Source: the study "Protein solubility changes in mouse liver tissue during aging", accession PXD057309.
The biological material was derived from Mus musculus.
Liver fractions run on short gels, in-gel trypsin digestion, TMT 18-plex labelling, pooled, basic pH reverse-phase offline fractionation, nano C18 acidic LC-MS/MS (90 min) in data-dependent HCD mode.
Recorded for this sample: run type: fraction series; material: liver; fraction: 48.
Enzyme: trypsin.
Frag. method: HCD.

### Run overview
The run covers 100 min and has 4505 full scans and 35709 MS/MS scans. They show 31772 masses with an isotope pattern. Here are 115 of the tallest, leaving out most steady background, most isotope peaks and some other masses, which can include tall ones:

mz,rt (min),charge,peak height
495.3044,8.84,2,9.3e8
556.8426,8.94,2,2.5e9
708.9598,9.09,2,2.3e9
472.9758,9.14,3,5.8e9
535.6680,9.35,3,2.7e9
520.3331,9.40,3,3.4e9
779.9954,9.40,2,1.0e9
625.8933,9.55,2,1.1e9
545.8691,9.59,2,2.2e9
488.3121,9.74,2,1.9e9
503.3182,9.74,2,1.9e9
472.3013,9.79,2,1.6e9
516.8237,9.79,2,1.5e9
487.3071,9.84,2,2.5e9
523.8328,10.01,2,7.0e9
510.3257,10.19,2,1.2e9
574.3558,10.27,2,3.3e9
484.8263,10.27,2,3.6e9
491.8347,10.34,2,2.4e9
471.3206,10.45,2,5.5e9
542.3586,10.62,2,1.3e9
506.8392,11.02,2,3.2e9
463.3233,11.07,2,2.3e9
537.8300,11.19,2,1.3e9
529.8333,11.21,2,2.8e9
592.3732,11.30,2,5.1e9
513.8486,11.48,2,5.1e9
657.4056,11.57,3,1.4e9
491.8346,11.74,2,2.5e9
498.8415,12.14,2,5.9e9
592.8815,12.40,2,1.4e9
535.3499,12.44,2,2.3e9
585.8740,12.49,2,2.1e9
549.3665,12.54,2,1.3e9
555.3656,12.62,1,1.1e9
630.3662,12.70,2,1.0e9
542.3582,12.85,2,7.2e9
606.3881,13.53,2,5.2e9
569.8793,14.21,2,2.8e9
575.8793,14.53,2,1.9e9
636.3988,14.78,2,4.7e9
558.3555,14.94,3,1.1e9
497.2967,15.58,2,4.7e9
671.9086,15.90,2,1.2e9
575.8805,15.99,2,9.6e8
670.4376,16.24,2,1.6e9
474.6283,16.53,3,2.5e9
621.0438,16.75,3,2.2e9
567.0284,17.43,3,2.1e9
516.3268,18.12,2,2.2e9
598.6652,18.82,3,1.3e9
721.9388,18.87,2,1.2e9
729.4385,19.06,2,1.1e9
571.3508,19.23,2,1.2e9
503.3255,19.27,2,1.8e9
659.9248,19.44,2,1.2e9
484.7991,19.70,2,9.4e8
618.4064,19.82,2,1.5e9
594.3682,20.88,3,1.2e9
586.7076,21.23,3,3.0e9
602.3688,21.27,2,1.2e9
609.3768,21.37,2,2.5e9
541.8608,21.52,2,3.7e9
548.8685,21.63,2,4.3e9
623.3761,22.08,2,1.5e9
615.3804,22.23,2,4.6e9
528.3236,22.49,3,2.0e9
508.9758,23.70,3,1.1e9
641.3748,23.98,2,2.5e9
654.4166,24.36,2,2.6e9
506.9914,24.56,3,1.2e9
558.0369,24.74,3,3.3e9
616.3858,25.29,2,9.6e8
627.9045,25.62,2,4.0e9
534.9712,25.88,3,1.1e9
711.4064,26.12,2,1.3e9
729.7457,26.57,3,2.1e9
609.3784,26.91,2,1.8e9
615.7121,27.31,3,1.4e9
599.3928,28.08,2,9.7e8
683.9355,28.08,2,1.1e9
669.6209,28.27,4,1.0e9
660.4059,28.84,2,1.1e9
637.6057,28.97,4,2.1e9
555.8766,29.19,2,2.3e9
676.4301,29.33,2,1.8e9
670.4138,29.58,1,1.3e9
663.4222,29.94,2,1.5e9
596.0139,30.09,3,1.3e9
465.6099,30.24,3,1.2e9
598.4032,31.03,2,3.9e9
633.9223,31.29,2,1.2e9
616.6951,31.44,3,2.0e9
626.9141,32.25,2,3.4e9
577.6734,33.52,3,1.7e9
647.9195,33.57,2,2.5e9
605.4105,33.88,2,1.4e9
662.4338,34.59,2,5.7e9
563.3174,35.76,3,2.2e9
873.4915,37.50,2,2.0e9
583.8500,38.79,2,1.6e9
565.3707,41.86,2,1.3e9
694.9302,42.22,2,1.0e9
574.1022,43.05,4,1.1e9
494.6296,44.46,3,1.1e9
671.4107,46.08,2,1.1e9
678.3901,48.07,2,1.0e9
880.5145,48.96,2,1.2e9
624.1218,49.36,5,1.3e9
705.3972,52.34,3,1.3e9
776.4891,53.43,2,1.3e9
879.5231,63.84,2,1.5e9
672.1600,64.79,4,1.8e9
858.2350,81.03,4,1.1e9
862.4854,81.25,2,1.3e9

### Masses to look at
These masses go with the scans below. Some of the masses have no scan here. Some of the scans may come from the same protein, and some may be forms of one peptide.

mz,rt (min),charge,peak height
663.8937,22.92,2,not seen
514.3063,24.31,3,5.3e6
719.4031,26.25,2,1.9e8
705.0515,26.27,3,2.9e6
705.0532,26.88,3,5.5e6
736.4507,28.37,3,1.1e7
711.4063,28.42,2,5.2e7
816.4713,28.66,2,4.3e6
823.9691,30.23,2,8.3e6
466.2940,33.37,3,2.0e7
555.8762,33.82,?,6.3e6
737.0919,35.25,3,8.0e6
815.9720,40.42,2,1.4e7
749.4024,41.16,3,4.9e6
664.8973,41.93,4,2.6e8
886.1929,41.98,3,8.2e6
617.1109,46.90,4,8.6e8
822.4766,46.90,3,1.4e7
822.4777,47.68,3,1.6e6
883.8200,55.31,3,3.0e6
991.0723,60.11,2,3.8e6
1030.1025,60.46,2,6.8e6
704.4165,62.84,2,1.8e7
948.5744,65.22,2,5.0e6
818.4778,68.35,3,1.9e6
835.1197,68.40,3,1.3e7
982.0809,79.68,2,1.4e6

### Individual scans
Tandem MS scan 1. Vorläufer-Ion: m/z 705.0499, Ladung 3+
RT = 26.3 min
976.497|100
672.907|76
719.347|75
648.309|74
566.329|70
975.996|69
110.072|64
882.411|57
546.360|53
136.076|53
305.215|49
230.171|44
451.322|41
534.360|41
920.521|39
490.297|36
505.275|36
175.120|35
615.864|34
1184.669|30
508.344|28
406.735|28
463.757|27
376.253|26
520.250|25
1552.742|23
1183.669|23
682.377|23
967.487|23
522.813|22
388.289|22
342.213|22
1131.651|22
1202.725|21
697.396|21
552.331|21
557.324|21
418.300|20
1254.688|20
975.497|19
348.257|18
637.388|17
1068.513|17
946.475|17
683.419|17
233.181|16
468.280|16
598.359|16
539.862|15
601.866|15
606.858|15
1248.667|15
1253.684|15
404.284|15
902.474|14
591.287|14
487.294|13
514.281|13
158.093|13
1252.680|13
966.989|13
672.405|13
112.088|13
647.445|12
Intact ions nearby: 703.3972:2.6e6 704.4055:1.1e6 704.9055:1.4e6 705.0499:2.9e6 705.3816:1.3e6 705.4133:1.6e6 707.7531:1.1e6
Best candidate: [+304.2071]-VRPASSAASVYAGAGGSGSR as its M+1 isotope
P(correct): 0.90
Alternative assignments: [+304.2071]-LQHENTFNNIM[+15.9949]K[+304.2071] (0.05)
Source protein: Keratin, type I cytoskeletal 18 (Krt18, P05784) (or a close relative)
Peak assignments under the best match: 175.120: y1, 520.250: y6, 591.287: y7, 648.309: y8, 719.347: y9, 882.411: y10, 1068.513: y12, 1552.742: y18, 404.284: b1, 487.294: b7^2, 522.813: b8^2, 1131.651: b9, 566.329: b9^2, 615.864: b10^2, 697.396: b11^2, 158.093: y1-17, 557.324: b9-18^2, 606.858: b10-18^2, 112.088: Imm-R-17, 136.076: Imm-Y, 305.215: tag ion

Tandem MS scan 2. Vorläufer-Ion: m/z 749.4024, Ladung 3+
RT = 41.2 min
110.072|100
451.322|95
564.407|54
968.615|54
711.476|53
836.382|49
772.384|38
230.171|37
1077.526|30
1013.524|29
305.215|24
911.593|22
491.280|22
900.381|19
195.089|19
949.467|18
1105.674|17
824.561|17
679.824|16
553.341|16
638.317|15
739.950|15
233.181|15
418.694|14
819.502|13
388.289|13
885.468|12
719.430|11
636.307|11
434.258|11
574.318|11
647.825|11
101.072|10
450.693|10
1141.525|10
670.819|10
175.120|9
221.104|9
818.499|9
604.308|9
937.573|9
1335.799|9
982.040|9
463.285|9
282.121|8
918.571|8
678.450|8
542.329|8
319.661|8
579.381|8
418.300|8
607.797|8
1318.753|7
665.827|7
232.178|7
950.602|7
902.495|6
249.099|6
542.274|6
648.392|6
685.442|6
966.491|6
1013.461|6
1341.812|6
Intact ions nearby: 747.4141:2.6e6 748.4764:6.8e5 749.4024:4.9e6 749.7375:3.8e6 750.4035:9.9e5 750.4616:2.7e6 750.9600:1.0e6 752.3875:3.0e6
Best candidate: [+304.2071]-GEM[+15.9949]M[+15.9949]DLQHGSLFLK[+304.2071]
P(correct): 0.99
Source protein: L-lactate dehydrogenase A chain (Ldha, P06151)
Peak assignments: 451.322: y1, 564.407: y2, 711.476: y3, 824.561: y4, 911.593: y5, 968.615: y6, 1105.674: y7, 553.341: y7^2, 491.280: b2, 638.317: b3, 900.381: b5, 1013.461: b6, 1141.525: b7, 950.602: y6-18, 574.318: b3-64, 836.382: b5-64, 949.467: b6-64, 1077.526: b7-64, 463.285: a2, 195.089: int(HG), 282.121: int(HGS), 101.072: Imm-Q, 110.072: Imm-H, 305.215: tag ion

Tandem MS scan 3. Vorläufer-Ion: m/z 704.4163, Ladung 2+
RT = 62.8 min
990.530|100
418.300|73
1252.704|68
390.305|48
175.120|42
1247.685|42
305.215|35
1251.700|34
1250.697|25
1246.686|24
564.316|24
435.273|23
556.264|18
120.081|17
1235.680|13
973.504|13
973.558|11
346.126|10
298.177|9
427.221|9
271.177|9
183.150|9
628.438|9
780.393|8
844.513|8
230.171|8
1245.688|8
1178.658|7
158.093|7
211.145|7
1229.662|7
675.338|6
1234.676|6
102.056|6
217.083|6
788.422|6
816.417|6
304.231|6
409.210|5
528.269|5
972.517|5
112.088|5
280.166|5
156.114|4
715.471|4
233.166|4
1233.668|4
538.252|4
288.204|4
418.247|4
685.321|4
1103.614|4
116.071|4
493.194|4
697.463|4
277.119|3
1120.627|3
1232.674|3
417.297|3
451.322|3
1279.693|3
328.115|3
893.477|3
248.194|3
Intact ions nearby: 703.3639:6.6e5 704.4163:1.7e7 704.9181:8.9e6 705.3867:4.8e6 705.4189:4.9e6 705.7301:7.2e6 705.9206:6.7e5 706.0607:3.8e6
Best candidate: [+304.2071]-IPLSEEFLR
P(correct): 0.99
Source protein: Aldehyde oxidase 1 (Aox1, O54754)
Peak assignments: 175.120: y1, 288.204: y2, 435.273: y3, 564.316: y4, 780.393: y6, 893.477: y7, 990.530: y8, 418.300: b1, 628.438: b3, 715.471: b4, 844.513: b5, 973.558: b6, 1120.627: b7, 158.093: y1-17, 271.177: y2-17, 418.247: y3-17, 972.517: y8-18, 973.504: y8-17, 697.463: b4-18, 390.305: a1, 183.150: int(PL-28), 211.145: int(PL), 217.083: int(SE), 277.119: int(EF), 280.166: int(PLS-18), 298.177: int(PLS), 328.115: int(SEE-18), 346.126: int(SEE), 427.221: int(PLSE), 493.194: int(SEEF), 556.264: int(PLSEE), 102.056: Imm-E, 112.088: Imm-R-17, 120.081: Imm-F, 305.215: tag ion

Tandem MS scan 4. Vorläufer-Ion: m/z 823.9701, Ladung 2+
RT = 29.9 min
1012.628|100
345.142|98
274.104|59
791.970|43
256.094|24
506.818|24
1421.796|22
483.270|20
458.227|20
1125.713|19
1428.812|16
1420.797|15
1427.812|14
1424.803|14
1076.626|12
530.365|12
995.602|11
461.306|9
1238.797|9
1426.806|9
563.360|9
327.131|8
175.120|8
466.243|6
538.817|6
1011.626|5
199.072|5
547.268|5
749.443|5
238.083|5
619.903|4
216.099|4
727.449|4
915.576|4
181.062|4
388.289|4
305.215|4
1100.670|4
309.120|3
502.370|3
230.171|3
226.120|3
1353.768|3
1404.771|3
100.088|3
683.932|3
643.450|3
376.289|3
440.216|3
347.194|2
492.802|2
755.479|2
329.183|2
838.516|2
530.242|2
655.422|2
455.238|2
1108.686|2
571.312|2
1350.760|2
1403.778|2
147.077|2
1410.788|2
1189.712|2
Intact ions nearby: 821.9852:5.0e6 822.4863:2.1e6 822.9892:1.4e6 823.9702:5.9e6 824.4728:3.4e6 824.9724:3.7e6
Best candidate: [+42.0106]-SSGALLPK[+304.2071]PQM[+15.9949]R
P(correct): 0.99
Source protein: Cytochrome c oxidase subunit 6C (Cox6c, Q9CPQ1)
Peak assignments: 175.120: y1, 547.268: y4, 1076.626: y6, 538.817: y6^2, 1189.712: y7, 274.104: b3, 345.142: b4, 458.227: b5, 571.312: b6, 1100.670: b8, 483.270: y4-64, 530.242: y4-17, 915.576: y5-64, 1012.628: y6-64, 506.818: y6-64^2, 1125.713: y7-64, 1238.797: y8-64, 199.072: b2-18, 256.094: b3-18, 327.131: b4-18, 440.216: b5-18, 791.970: prec-64^2, 216.099: int(SGA), 329.183: int(SGAL), 643.450: int(LPK[+304.2071]), 755.479: int(PK[+304.2071]PQ), 305.215: tag ion

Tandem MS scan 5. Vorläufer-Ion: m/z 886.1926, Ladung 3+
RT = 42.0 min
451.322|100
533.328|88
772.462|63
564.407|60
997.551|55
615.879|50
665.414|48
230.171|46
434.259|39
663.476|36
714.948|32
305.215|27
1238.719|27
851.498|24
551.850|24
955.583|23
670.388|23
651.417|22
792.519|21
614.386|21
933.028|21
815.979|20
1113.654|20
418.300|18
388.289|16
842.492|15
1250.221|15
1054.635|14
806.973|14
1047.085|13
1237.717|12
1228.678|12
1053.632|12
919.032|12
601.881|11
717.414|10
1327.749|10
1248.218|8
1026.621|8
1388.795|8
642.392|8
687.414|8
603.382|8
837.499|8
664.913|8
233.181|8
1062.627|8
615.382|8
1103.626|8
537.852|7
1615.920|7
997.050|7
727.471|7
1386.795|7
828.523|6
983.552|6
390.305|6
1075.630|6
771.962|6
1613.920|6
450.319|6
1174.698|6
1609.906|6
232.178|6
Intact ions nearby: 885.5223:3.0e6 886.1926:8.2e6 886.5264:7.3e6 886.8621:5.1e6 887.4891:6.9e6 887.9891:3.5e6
Best candidate: [+304.2071]-EVHK[+304.2071]QVVDSAYEVIK[+304.2071]
P(correct): 0.99
Source protein: L-lactate dehydrogenase A chain (Ldha, P06151)
Peak assignments: 451.322: y1, 564.407: y2, 663.476: y3, 792.519: y4, 955.583: y5, 1026.621: y6, 1113.654: y7, 1228.678: y8, 1327.749: y9, 1062.627: y13^2, 434.259: b1, 533.328: b2, 670.388: b3, 551.850: b4^2, 615.879: b5^2, 665.414: b6^2, 714.948: b7^2, 772.462: b8^2, 815.979: b9^2, 851.498: b10^2, 933.028: b11^2, 997.551: b12^2, 1047.085: b13^2, 1103.626: b14^2, 1613.920: b9-17, 806.973: b9-18^2, 842.492: b10-18^2, 642.392: a3, 305.215: tag ion

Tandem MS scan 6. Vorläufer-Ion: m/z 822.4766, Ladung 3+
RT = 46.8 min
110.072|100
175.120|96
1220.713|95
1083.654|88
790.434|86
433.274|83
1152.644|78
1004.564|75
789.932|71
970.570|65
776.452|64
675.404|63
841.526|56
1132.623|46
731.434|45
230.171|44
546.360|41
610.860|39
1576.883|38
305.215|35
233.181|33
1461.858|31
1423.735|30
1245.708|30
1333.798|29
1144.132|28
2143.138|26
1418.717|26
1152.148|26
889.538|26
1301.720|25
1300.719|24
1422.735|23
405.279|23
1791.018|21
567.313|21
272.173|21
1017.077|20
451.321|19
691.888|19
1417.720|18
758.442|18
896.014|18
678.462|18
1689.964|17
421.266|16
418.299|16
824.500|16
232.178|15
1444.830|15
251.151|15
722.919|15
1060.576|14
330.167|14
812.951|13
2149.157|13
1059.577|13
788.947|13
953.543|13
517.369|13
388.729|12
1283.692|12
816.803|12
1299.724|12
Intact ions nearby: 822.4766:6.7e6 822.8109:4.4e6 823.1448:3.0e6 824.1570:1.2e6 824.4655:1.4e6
Best candidate: [+304.2071]-QLETIDQLHLEYAK[+304.2071]R
P(correct): 0.99
Source protein: Alpha-actinin-4 (Actn4, P57780)
Peak assignments: 175.120: y1, 678.462: y3, 841.526: y4, 421.266: y4^2, 970.570: y5, 1083.654: y6, 1220.713: y7, 610.860: y7^2, 1333.798: y8, 1461.858: y9, 731.434: y9^2, 1576.883: y10, 788.947: y10^2, 1689.964: y11, 1791.018: y12, 896.014: y12^2, 1017.077: y14^2, 433.274: b1, 546.360: b2, 675.404: b3, 776.452: b4, 889.538: b5, 1004.564: b6, 1132.623: b7, 1245.708: b8, 691.888: b9^2, 812.951: b11^2, 824.500: y4-17, 953.543: y5-17, 1444.830: y9-17, 722.919: y9-17^2, 758.442: b4-18, 405.279: a1, 816.803: prec-17^3, 251.151: int(LH), 330.167: int(TID), 110.072: Imm-H, 305.215: tag ion

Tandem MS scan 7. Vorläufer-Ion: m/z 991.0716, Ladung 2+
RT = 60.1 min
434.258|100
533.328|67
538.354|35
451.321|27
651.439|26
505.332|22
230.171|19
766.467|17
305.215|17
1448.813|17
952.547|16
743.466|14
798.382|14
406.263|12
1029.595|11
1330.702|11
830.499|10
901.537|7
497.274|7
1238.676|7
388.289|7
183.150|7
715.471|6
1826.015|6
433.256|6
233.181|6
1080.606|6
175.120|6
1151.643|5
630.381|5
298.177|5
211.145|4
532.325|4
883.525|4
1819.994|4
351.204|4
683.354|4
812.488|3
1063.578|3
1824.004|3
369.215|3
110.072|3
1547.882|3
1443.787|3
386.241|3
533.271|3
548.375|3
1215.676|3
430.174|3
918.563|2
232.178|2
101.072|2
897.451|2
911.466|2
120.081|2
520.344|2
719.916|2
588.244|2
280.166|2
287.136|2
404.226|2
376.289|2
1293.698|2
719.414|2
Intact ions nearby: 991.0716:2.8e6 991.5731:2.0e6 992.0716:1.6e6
Best candidate: [+304.2071]-EVPLSAQWDISK[+304.2071]
P(correct): 0.99
Source protein: Acetyl-coenzyme A thioesterase (Acot12, Q9DBK0)
Peak assignments: 451.321: y1, 538.354: y2, 651.439: y3, 766.467: y4, 952.547: y5, 1080.606: y6, 1151.643: y7, 1238.676: y8, 1448.813: y10, 1547.882: y11, 434.258: b1, 533.328: b2, 630.381: b3, 743.466: b4, 830.499: b5, 901.537: b6, 1029.595: b7, 1215.676: b8, 1330.702: b9, 1443.787: b10, 520.344: y2-18, 1063.578: y6-17, 812.488: b5-18, 883.525: b6-18, 406.263: a1, 505.332: a2, 715.471: a4, 183.150: int(PL-28), 211.145: int(PL), 280.166: int(PLS-18), 287.136: int(SAQ), 298.177: int(PLS), 369.215: int(PLSA), 430.174: int(QWD), 497.274: int(PLSAQ), 683.354: int(PLSAQW), 101.072: Imm-Q, 305.215: tag ion

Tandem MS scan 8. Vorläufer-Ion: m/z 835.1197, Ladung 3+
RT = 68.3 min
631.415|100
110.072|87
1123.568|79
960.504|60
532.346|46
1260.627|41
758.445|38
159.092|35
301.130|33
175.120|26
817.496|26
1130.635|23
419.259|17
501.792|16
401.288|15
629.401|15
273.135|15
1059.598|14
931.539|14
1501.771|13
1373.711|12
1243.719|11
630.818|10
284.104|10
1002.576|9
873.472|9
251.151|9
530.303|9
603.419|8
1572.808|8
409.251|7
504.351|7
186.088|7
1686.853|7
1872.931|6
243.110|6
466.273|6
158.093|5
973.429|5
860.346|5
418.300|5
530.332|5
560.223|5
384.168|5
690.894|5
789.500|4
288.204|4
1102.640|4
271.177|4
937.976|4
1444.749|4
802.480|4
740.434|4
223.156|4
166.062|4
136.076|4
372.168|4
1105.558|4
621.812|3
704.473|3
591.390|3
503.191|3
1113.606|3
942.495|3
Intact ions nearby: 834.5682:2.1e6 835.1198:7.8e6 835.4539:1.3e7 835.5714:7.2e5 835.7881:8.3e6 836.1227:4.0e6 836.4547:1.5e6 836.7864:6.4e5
Best candidate: [+304.2071]-NLVWNAGALHYSDEVEIIR
P(correct): 0.99
Source protein: Collagen alpha-1(VI) chain (Col6a1, Q04857)
Peak assignments: 175.120: y1, 288.204: y2, 401.288: y3, 530.332: y4, 629.401: y5, 758.445: y6, 873.472: y7, 960.504: y8, 1123.568: y9, 1260.627: y10, 630.818: y10^2, 1373.711: y11, 1444.749: y12, 1501.771: y13, 1572.808: y14, 1686.853: y15, 1872.931: y16, 419.259: b1, 532.346: b2, 631.415: b3, 817.496: b4, 931.539: b5, 1002.576: b6, 1059.598: b7, 1130.635: b8, 1243.719: b9, 690.894: b10^2, 937.976: b14^2, 158.093: y1-17, 271.177: y2-17, 740.434: y6-18, 942.495: y8-18, 1105.558: y9-18, 621.812: y10-18^2, 1113.606: b8-17, 504.351: a2, 603.419: a3, 789.500: a4, 1102.640: a8, 186.088: int(NA), 223.156: int(LH-28), 243.110: int(NAG), 251.151: int(LH), 273.135: int(WN-28), 301.130: int(WN), 372.168: int(WNA), 503.191: int(HYSD), 110.072: Imm-H, 136.076: Imm-Y, 159.092: Imm-W

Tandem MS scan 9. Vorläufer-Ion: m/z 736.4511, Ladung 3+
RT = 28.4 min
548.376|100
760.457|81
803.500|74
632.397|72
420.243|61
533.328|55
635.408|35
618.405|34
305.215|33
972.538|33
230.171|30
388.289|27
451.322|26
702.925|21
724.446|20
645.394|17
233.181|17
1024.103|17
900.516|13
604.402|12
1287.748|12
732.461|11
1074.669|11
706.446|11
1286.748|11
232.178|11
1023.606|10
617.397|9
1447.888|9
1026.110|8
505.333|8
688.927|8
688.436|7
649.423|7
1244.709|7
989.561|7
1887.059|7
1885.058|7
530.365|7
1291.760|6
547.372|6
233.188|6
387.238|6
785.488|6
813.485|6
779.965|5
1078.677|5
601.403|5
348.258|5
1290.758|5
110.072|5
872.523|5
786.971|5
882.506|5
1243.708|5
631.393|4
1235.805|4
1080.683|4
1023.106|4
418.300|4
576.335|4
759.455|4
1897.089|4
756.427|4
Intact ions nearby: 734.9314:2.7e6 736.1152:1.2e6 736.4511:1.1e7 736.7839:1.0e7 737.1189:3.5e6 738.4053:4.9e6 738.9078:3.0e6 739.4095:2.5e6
Best candidate: [+304.2071]-DLVQPDK[+304.2071]PASPK[+304.2071]
P(correct): 0.99
Source protein: Zinc finger CCCH domain-containing protein 14 (Zc3h14, Q8BJ05)
Peak assignments: 451.322: y1, 548.376: y2, 635.408: y3, 706.446: y4, 803.500: y5, 1235.805: y6, 618.405: y6^2, 1447.888: y8, 724.446: y8^2, 420.243: b1, 533.328: b2, 632.397: b3, 760.457: b4, 972.538: b6, 702.925: b7^2, 786.971: b9^2, 530.365: y2-18, 617.397: y3-18, 688.436: y4-18, 785.488: y5-18, 779.965: y9-17^2, 505.333: a2, 604.402: a3, 732.461: a4, 601.403: int(K[+304.2071]PA), 645.394: int(PDK[+304.2071]), 813.485: int(PDK[+304.2071]PA), 900.516: int(PDK[+304.2071]PAS), 305.215: tag ion

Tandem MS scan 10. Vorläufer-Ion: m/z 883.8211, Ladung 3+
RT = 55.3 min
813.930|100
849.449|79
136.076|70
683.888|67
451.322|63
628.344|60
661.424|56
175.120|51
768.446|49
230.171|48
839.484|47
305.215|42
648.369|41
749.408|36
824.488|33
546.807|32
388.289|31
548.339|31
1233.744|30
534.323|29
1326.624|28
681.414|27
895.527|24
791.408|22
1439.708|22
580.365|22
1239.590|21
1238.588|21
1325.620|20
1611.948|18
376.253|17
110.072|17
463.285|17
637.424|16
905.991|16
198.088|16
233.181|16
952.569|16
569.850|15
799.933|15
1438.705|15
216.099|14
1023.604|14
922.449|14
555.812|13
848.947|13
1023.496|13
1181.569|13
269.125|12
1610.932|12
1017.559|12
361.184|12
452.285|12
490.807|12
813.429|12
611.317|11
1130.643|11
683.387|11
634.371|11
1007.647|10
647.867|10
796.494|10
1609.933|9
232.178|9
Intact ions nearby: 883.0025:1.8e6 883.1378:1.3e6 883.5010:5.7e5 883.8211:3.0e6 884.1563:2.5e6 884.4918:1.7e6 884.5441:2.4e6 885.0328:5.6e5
Best candidate: [+304.2071]-EK[+304.2071]NWEAMEALASTEK[+304.2071]
P(correct): 0.99
Source protein: Kinectin (Ktn1, Q61595)
Peak assignments: 451.322: y1, 580.365: y2, 681.414: y3, 768.446: y4, 839.484: y5, 952.569: y6, 1023.604: y7, 490.807: b3^2, 648.369: b5^2, 683.888: b6^2, 749.408: b7^2, 813.930: b8^2, 849.449: b9^2, 905.991: b10^2, 305.215: tag ion

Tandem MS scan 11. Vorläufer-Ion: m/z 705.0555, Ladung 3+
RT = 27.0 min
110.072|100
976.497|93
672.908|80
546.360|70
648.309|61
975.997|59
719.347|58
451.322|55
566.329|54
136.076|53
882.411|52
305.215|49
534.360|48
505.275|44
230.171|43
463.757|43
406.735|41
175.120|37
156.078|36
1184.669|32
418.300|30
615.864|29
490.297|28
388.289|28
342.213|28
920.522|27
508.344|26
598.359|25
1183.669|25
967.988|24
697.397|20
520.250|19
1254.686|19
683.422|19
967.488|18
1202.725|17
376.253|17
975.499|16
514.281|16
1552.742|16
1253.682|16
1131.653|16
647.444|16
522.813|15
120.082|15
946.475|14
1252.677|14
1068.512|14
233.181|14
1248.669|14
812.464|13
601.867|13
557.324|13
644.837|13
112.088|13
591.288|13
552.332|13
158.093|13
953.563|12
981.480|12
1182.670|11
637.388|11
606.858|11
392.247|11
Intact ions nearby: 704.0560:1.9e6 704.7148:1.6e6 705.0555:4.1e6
Best candidate: [+304.2071]-LQHENTFNNIM[+15.9949]K[+304.2071]
P(correct): 0.99
Source protein: Acetyl-coenzyme A thioesterase (Acot12, Q9DBK0)
Peak assignments: 451.322: y1, 598.359: y2, 418.300: b1, 546.360: b2, 683.422: b3, 342.213: b3^2, 812.464: b4, 406.735: b4^2, 463.757: b5^2, 514.281: b6^2, 644.837: b8^2, 534.360: y2-64, 647.444: y3-64, 505.275: b6-18^2, 110.072: Imm-H, 120.082: Imm-F, 305.215: tag ion
Probably mixed in: [+304.2071]-VRPASSAASVYAGAGGSGSR [z=3] - 175.120: y1, 520.250: y6, 591.288: y7, 648.309: y8, 719.347: y9, 882.411: y10, 981.480: y11, 1068.512: y12, 1131.653: b9, 1552.742: y18

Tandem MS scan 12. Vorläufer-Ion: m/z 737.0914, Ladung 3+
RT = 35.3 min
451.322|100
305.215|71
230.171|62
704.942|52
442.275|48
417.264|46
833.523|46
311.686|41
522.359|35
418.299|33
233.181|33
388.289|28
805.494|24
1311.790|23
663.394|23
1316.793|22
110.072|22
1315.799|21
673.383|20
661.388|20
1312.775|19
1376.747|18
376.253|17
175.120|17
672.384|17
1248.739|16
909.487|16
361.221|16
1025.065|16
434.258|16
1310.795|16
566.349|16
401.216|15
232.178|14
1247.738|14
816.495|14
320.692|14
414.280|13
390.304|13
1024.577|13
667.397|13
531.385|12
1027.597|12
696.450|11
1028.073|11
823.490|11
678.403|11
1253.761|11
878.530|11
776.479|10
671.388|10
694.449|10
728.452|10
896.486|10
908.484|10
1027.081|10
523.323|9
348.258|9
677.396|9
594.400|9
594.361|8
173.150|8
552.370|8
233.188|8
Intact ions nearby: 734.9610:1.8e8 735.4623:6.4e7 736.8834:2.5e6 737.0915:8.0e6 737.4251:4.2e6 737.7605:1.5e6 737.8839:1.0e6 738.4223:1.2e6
Best candidate: [+304.2071]-ILYESTHLDPERK[+304.2071]
P(correct): 0.98
Source protein: Cytochrome c oxidase assembly protein COX20, mitochondrial (Cox20, Q9D7J4)
Peak assignments: 451.322: y1, 833.523: y4, 417.264: y4^2, 896.486: y12^2, 418.299: b1, 531.385: b2, 694.449: b3, 823.490: b4, 1376.747: b9, 816.495: y4-17, 390.304: a1, 110.072: Imm-H, 305.215: tag ion

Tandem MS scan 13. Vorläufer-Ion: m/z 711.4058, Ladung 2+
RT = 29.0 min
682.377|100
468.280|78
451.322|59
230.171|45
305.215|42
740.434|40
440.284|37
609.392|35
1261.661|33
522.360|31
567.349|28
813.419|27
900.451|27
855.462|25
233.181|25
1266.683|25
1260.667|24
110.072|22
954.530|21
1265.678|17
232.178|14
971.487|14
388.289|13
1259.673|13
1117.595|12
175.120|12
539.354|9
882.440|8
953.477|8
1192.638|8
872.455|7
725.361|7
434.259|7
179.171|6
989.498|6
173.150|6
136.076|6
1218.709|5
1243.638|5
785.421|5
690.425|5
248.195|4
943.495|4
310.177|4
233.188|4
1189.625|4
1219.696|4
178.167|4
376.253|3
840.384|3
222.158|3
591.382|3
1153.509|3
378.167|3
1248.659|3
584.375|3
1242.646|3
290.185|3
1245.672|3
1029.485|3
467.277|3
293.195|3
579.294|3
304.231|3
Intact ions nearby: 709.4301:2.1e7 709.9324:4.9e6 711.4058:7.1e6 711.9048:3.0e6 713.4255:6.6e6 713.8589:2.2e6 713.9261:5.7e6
Best candidate: [+304.2071]-YVDMSAK[+304.2071]
P(correct): 0.99
Source protein: ATP synthase peripheral stalk subunit OSCP, mitochondrial (Atp5po, Q9DB20)
Peak assignments: 451.322: y1, 522.360: y2, 609.392: y3, 740.434: y4, 855.462: y5, 954.530: y6, 468.280: b1, 567.349: b2, 682.377: b3, 813.419: b4, 900.451: b5, 971.487: b6, 591.382: y3-18, 882.440: b5-18, 953.477: b6-18, 440.284: a1, 539.354: a2, 785.421: a4, 872.455: a5, 943.495: a6, 136.076: Imm-Y, 305.215: tag ion

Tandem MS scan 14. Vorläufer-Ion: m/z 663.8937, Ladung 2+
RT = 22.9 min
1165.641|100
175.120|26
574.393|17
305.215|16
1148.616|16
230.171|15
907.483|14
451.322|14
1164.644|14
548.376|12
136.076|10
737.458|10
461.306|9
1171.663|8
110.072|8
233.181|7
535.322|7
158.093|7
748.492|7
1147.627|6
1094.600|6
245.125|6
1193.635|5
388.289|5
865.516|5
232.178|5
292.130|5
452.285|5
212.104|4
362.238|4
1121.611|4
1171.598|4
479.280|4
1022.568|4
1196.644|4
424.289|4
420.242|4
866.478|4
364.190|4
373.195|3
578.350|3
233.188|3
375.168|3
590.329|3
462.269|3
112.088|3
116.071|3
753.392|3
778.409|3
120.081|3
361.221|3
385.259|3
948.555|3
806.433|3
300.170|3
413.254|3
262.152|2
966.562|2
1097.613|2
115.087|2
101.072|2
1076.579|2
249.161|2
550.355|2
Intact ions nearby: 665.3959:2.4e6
Best candidate: [+304.2071]-GVLYQTVSR
P(correct): 0.99
Source protein: Collagen alpha-1(VI) chain (Col6a1, Q04857)
Peak assignments: 175.120: y1, 262.152: y2, 361.221: y3, 462.269: y4, 590.329: y5, 753.392: y6, 866.478: y7, 362.238: b1, 461.306: b2, 574.393: b3, 737.458: b4, 865.516: b5, 966.562: b6, 158.093: y1-17, 245.125: y2-17, 948.555: b6-18, 101.072: Imm-Q, 112.088: Imm-R-17, 136.076: Imm-Y, 305.215: tag ion

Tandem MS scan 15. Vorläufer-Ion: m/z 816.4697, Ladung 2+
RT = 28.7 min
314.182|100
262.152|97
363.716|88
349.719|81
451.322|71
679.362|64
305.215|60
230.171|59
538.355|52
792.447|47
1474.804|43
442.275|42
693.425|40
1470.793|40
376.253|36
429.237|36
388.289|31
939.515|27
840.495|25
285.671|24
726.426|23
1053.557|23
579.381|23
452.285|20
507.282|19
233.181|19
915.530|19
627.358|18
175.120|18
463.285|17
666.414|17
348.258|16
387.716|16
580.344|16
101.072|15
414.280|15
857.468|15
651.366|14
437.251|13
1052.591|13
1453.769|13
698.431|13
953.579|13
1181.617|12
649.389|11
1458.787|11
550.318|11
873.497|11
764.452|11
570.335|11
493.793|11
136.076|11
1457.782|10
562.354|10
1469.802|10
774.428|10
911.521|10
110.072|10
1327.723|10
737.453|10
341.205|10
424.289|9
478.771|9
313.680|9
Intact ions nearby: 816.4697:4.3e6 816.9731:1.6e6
Best candidate: [+304.2071]-FQHGVIVAVDSR
P(correct): 0.95
Source protein: Proteasome subunit beta type-8 (Psmb8, P28063)
Peak assignments: 175.120: y1, 262.152: y2, 915.530: y9, 1052.591: y10, 452.285: b1, 580.344: b2, 774.428: b4, 873.497: b5, 493.793: b6^2, 840.495: y8-18, 570.335: b8-17^2, 424.289: a1, 101.072: Imm-Q, 110.072: Imm-H, 305.215: tag ion
Probably mixed in: [+304.2071]-ASSELFNQK[+304.2071] [z=2] - 451.322: y1, 463.285: b2, 550.318: b3, 579.381: y2, 679.362: b4, 693.425: y3, 792.447: b5, 939.515: b6, 953.579: y5, 1053.557: b7, 1181.617: b8

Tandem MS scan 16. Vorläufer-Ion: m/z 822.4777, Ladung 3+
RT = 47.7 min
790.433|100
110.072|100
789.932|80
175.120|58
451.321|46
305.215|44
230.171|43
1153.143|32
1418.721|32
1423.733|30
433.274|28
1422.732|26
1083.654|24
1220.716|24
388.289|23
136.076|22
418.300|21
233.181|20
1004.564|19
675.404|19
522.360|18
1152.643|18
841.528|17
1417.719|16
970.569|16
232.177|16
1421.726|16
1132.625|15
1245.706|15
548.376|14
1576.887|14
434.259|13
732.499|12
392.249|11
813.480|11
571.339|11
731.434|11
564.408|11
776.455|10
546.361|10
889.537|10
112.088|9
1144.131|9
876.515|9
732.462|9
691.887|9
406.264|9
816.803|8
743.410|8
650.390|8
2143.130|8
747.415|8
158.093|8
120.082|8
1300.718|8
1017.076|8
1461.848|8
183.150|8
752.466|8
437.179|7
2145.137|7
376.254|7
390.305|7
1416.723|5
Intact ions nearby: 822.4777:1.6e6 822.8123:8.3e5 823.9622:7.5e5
The same precursor as scan 6. Recurring here: scan 6's y4, y5, y6, y7, y9, y9^2, y10 and y14^2.
Best candidate: [+304.2071]-QLETIDQLHLEYAK[+304.2071]R
P(correct): 0.99
Source protein: Alpha-actinin-4 (Actn4, P57780)
Peak assignments: 175.120: y1, 841.528: y4, 970.569: y5, 1083.654: y6, 1220.716: y7, 1461.848: y9, 731.434: y9^2, 1576.887: y10, 1017.076: y14^2, 433.274: b1, 546.361: b2, 675.404: b3, 776.455: b4, 889.537: b5, 1004.564: b6, 1132.625: b7, 1245.706: b8, 691.887: b9^2, 158.093: y1-17, 816.803: prec-17^3, 110.072: Imm-H, 112.088: Imm-R-17, 136.076: Imm-Y, 305.215: tag ion

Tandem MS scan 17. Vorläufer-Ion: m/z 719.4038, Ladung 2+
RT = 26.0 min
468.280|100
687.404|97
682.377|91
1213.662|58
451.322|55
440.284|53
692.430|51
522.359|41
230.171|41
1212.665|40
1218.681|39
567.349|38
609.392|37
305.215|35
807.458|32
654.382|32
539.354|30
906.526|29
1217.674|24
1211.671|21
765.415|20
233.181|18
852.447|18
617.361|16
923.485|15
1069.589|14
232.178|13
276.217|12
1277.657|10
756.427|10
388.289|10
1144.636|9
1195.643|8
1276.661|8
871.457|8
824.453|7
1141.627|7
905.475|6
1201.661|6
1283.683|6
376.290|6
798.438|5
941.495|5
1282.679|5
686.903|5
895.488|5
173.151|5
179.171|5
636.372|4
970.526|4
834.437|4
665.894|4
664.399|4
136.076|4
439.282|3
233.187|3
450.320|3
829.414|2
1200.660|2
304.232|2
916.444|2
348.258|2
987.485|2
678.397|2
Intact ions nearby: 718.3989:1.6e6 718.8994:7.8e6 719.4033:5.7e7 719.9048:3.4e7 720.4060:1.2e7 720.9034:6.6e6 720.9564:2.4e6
Relative to scan 13, this peptide measures about 16.00 Da heavier. The peaks in common include scan 13's b1, b2, b3, y1, y2 and y3. Moved by the same mass: that scan's b4 to 829.414, b5 to 916.444, b6 to 987.485, y4 to 756.427, y5 to 871.457.
Best candidate: [+304.2071]-YVDM[+15.9949]SAK[+304.2071]
P(correct): 0.99
Source protein: ATP synthase peripheral stalk subunit OSCP, mitochondrial (Atp5po, Q9DB20)
Peak assignments: 451.322: y1, 522.359: y2, 609.392: y3, 756.427: y4, 871.457: y5, 970.526: y6, 468.280: b1, 567.349: b2, 682.377: b3, 829.414: b4, 916.444: b5, 987.485: b6, 692.430: y4-64, 807.458: y5-64, 906.526: y6-64, 765.415: b4-64, 852.447: b5-64, 923.485: b6-64, 440.284: a1, 539.354: a2, 654.382: a3, 687.404: prec-64^2, 136.076: Imm-Y, 305.215: tag ion

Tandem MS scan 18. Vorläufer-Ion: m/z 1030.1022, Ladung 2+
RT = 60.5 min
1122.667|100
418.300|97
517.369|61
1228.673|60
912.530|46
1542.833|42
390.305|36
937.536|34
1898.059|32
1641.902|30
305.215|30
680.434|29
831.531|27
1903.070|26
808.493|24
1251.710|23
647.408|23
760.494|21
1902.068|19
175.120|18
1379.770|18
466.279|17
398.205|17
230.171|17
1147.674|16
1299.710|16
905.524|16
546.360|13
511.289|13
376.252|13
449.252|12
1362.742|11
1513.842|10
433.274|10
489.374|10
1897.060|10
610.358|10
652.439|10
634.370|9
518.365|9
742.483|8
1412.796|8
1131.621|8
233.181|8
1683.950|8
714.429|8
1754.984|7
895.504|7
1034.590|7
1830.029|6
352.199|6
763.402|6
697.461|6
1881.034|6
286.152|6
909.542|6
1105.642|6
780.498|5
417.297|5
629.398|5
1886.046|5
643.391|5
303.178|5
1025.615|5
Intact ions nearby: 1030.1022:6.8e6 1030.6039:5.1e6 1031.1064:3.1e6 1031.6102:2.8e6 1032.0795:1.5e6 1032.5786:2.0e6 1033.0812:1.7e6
Best candidate: [+304.2071]-AGLTLAPPEGTLPAPPPR
P(correct): 0.99
Source protein: V-type proton ATPase subunit a (Tcirg1, Q91W06)
Peak assignments: 175.120: y1, 466.279: y4, 634.370: y6, 905.524: y9, 1131.621: y11, 1228.673: y12, 1299.710: y13, 1412.796: y14, 1513.842: y15, 1683.950: y17, 376.252: b1, 433.274: b2, 546.360: b3, 647.408: b4, 760.494: b5, 831.531: b6, 352.199: y3-17, 449.252: y4-17, 629.398: b4-18, 742.483: b5-18, 518.365: a3, 305.215: tag ion

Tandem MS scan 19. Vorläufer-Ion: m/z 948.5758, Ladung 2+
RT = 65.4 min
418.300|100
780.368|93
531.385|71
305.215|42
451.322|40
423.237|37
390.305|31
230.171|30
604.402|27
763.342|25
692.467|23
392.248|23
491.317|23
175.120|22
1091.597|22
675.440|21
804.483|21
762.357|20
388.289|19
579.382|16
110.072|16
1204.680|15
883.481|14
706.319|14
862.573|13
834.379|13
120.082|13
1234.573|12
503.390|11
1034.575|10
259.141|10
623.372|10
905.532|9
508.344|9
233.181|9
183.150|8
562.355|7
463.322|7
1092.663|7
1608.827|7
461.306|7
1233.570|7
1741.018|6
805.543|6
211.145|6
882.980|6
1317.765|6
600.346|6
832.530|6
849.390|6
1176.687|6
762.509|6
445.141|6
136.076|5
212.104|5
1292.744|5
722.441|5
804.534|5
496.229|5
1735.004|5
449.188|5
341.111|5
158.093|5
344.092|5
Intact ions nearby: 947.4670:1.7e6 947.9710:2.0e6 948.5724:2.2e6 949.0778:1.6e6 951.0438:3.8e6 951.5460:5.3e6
Best candidate: [+304.2071]-SVLAETEGILQK[+304.2071]
P(correct): 0.99
Source protein: Kinectin (Ktn1, Q61595)
Peak assignments: 451.322: y1, 579.382: y2, 692.467: y3, 805.543: y4, 862.573: y5, 1092.663: y7, 1292.744: y9, 392.248: b1, 491.317: b2, 604.402: b3, 675.440: b4, 804.483: b5, 905.532: b6, 1034.575: b7, 1091.597: b8, 1204.680: b9, 1317.765: b10, 562.355: y2-17, 463.322: a2, 1176.687: a9, 305.215: tag ion

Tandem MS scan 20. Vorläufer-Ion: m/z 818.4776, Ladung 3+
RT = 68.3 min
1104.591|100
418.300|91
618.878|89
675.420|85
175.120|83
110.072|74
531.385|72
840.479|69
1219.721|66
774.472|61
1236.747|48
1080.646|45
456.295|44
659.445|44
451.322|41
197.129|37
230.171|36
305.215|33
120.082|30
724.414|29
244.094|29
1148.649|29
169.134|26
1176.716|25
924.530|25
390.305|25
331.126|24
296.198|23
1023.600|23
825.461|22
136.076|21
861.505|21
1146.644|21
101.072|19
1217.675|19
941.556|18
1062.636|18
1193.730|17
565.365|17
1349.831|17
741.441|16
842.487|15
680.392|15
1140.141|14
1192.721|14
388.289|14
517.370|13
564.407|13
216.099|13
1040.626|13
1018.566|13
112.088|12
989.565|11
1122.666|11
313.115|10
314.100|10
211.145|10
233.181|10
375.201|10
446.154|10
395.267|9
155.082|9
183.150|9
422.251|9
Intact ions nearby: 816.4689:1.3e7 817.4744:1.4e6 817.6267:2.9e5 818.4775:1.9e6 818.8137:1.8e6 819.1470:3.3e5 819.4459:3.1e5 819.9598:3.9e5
Best candidate: [+304.2071]-LLQDSQDIPVVVTPLRAER
P(correct): 0.99
Source protein: ALS2 C-terminal-like protein (Als2cl, Q60I26)
Peak assignments: 175.120: y1, 375.201: y3, 741.441: y6, 842.487: y7, 941.556: y8, 1040.626: y9, 1236.747: y11, 618.878: y11^2, 1349.831: y12, 675.420: y12^2, 840.479: y15^2, 1018.566: y18^2, 418.300: b1, 531.385: b2, 659.445: b3, 774.472: b4, 861.505: b5, 989.565: b6, 1104.591: b7, 1217.675: b8, 724.414: y6-17, 825.461: y7-17, 924.530: y8-17, 1023.600: y9-17, 1122.666: y10-17, 1219.721: y11-17, 390.305: a1, 169.134: int(PV-28), 183.150: int(IP-28), 197.129: int(PV), 211.145: int(IP), 216.099: int(SQ), 244.094: int(QD), 296.198: int(PVV), 313.115: int(QDS-18), 331.126: int(QDS), 395.267: int(PVVV), 446.154: int(DSQD), 101.072: Imm-Q, 112.088: Imm-R-17, 305.215: tag ion

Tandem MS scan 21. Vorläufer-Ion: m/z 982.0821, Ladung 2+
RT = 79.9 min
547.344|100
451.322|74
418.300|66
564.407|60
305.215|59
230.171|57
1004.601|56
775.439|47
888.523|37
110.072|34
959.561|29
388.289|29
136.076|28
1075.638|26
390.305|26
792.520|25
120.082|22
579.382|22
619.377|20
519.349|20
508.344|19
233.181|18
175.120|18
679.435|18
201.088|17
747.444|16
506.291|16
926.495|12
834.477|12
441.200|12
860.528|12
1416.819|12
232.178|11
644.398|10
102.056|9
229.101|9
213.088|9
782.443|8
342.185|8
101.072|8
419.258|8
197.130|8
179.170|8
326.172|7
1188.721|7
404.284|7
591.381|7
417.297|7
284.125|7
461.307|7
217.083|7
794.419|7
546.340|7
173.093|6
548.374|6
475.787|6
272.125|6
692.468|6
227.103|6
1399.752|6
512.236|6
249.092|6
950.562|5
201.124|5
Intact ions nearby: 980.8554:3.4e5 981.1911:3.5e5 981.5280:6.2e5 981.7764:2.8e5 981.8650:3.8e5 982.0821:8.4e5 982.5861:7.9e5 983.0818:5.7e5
Best candidate: [+304.2071]-LEPMIAPDLDLK[+304.2071]
P(correct): 0.99
Source protein: SEC23-interacting protein (Sec23ip, Q6NZC7)
Peak assignments: 451.322: y1, 564.407: y2, 679.435: y3, 792.520: y4, 1004.601: y6, 1075.638: y7, 1188.721: y8, 1416.819: y10, 418.300: b1, 547.344: b2, 644.398: b3, 775.439: b4, 888.523: b5, 959.561: b6, 1399.752: b10, 390.305: a1, 519.349: a2, 747.444: a4, 860.528: a5, 213.088: int(PD), 227.103: int(EP), 229.101: int(PM), 284.125: int(APD), 326.172: int(PDL), 342.185: int(PMI), 441.200: int(PDLD), 102.056: Imm-E, 305.215: tag ion

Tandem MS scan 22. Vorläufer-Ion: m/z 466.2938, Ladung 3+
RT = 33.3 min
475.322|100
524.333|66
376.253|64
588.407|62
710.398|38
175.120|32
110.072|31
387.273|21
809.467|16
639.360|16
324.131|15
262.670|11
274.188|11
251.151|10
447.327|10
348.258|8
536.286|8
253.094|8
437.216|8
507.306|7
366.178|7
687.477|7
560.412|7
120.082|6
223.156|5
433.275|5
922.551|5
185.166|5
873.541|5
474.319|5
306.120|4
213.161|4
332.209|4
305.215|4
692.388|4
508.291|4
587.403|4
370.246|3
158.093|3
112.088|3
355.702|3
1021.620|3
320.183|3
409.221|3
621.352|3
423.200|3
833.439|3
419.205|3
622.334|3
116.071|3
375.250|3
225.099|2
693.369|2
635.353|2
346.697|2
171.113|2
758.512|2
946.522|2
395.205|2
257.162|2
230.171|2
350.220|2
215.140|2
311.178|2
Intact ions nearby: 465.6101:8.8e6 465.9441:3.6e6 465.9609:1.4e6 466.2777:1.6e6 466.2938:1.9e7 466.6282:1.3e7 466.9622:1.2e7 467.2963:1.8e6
Best candidate: [+304.2071]-AVLVADHLVR
P(correct): 0.99
Source protein: DALR anticodon-binding domain-containing protein 3 (Dalrd3, Q6PJN8)
Peak assignments: 175.120: y1, 274.188: y2, 387.273: y3, 524.333: y4, 262.670: y4^2, 639.360: y5, 320.183: y5^2, 710.398: y6, 355.702: y6^2, 809.467: y7, 922.551: y8, 1021.620: y9, 376.253: b1, 475.322: b2, 588.407: b3, 687.477: b4, 758.512: b5, 873.541: b6, 158.093: y1-17, 257.162: y2-17, 370.246: y3-17, 507.306: y4-17, 621.352: y5-18, 622.334: y5-17, 311.178: y5-18^2, 692.388: y6-18, 693.369: y6-17, 346.697: y6-18^2, 348.258: a1, 447.327: a2, 560.412: a3, 171.113: int(VA), 185.166: int(VL-28), 213.161: int(VL), 223.156: int(HL-28), 225.099: int(DH-28), 251.151: int(HL), 253.094: int(DH), 324.131: int(ADH), 350.220: int(HLV), 366.178: int(DHL), 423.200: int(VADH), 437.216: int(ADHL), 110.072: Imm-H, 112.088: Imm-R-17, 305.215: tag ion

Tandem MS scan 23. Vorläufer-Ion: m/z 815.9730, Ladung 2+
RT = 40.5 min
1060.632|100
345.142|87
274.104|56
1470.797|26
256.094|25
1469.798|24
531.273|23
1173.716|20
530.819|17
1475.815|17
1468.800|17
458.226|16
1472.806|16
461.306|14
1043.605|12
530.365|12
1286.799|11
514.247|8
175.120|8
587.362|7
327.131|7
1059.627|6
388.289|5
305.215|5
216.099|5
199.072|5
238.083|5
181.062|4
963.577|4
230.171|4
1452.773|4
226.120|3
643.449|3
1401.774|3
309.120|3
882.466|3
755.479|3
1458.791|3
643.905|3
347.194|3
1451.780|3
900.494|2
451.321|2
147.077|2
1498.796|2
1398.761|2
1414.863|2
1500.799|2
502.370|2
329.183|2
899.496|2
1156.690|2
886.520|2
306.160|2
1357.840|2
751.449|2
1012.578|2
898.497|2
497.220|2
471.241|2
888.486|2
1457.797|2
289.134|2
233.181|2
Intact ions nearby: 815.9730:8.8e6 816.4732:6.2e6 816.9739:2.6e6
Relative to scan 4, this peptide measures about 15.99 Da lighter. Recurring here: scan 4's b3, b4, b5 and y1. Shifted by that mass, divided by the ion's charge: scan 4's y4 to 531.273, y6 to 1060.632, y6^2 to 530.819, y7 to 1173.716.
Best candidate: [+42.0106]-SSGALLPK[+304.2071]PQMR
P(correct): 0.99
Source protein: Cytochrome c oxidase subunit 6C (Cox6c, Q9CPQ1)
Peak assignments: 175.120: y1, 306.160: y2, 531.273: y4, 963.577: y5, 1060.632: y6, 530.819: y6^2, 1173.716: y7, 587.362: y7^2, 1286.799: y8, 643.905: y8^2, 1357.840: y9, 1414.863: y10, 751.449: y11^2, 274.104: b3, 345.142: b4, 458.226: b5, 289.134: y2-17, 514.247: y4-17, 1043.605: y6-17, 1156.690: y7-17, 199.072: b2-18, 256.094: b3-18, 327.131: b4-18, 216.099: int(SGA), 226.120: int(PQ), 329.183: int(SGAL), 502.370: int(PK[+304.2071]-28), 530.365: int(PK[+304.2071]), 643.449: int(LPK[+304.2071]), 755.479: int(PK[+304.2071]PQ), 886.520: int(PK[+304.2071]PQM), 305.215: tag ion

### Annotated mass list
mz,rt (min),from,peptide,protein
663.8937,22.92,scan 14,[+304.2071]-GVLYQTVSR,Col6a1
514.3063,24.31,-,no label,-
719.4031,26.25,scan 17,[+304.2071]-YVDM[+15.9949]SAK[+304.2071],Atp5po
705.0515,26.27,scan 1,[+304.2071]-VRPASSAASVYAGAGGSGSR as its M+1 isotope,Krt18 (or a close relative)
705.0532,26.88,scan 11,[+304.2071]-LQHENTFNNIM[+15.9949]K[+304.2071],Acot12
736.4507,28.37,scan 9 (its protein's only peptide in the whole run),[+304.2071]-DLVQPDK[+304.2071]PASPK[+304.2071],Zc3h14 (rests on one peptide)
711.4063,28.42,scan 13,[+304.2071]-YVDMSAK[+304.2071],Atp5po
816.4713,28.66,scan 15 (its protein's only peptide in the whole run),[+304.2071]-FQHGVIVAVDSR,Psmb8 (rests on one peptide)
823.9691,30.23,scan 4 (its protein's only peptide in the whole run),[+42.0106]-SSGALLPK[+304.2071]PQM[+15.9949]R,Cox6c (rests on one peptide)
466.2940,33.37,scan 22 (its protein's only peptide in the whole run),[+304.2071]-AVLVADHLVR,Dalrd3 (rests on one peptide)
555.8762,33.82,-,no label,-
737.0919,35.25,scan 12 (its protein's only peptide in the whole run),[+304.2071]-ILYESTHLDPERK[+304.2071],Cox20 (rests on one peptide)
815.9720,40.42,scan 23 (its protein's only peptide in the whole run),[+42.0106]-SSGALLPK[+304.2071]PQMR,Cox6c (rests on one peptide)
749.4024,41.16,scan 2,[+304.2071]-GEM[+15.9949]M[+15.9949]DLQHGSLFLK[+304.2071],Ldha
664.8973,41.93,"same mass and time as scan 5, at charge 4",[+304.2071]-EVHK[+304.2071]QVVDSAYEVIK[+304.2071],Ldha
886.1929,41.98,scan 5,[+304.2071]-EVHK[+304.2071]QVVDSAYEVIK[+304.2071],Ldha
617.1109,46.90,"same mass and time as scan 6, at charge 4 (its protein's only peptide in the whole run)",[+304.2071]-QLETIDQLHLEYAK[+304.2071]R,Actn4 (rests on one peptide)
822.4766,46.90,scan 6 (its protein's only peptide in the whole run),[+304.2071]-QLETIDQLHLEYAK[+304.2071]R,Actn4 (rests on one peptide)
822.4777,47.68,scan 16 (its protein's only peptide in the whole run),[+304.2071]-QLETIDQLHLEYAK[+304.2071]R,Actn4 (rests on one peptide)
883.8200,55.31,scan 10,[+304.2071]-EK[+304.2071]NWEAMEALASTEK[+304.2071],Ktn1
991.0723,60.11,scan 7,[+304.2071]-EVPLSAQWDISK[+304.2071],Acot12
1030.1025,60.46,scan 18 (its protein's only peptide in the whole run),[+304.2071]-AGLTLAPPEGTLPAPPPR,Tcirg1 (rests on one peptide)
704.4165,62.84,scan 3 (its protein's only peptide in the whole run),[+304.2071]-IPLSEEFLR,Aox1 (rests on one peptide)
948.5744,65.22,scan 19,[+304.2071]-SVLAETEGILQK[+304.2071],Ktn1
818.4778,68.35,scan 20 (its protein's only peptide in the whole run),[+304.2071]-LLQDSQDIPVVVTPLRAER,Als2cl (rests on one peptide)
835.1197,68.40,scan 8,[+304.2071]-NLVWNAGALHYSDEVEIIR,Col6a1
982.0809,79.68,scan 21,[+304.2071]-LEPMIAPDLDLK[+304.2071],Sec23ip

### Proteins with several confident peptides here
- Scans 2 and 5: 2 peptides of L-lactate dehydrogenase A chain (Ldha, P06151). These scans cover residues 60-73 and 229-243 of its 332 residues.
- Scans 7 and 11: 2 peptides of Acetyl-coenzyme A thioesterase (Acot12, Q9DBK0). These scans cover residues 149-160 and 337-348 of its 556 residues.
- Scans 8 and 14: 2 peptides of Collagen alpha-1(VI) chain (Col6a1, Q04857). These scans cover residues 82-100 and 1012-1020 of its 1025 residues.
- Scans 10 and 19: 2 peptides of Kinectin (Ktn1, Q61595). These scans cover residues 1010-1024 and 1117-1128 of its 1327 residues.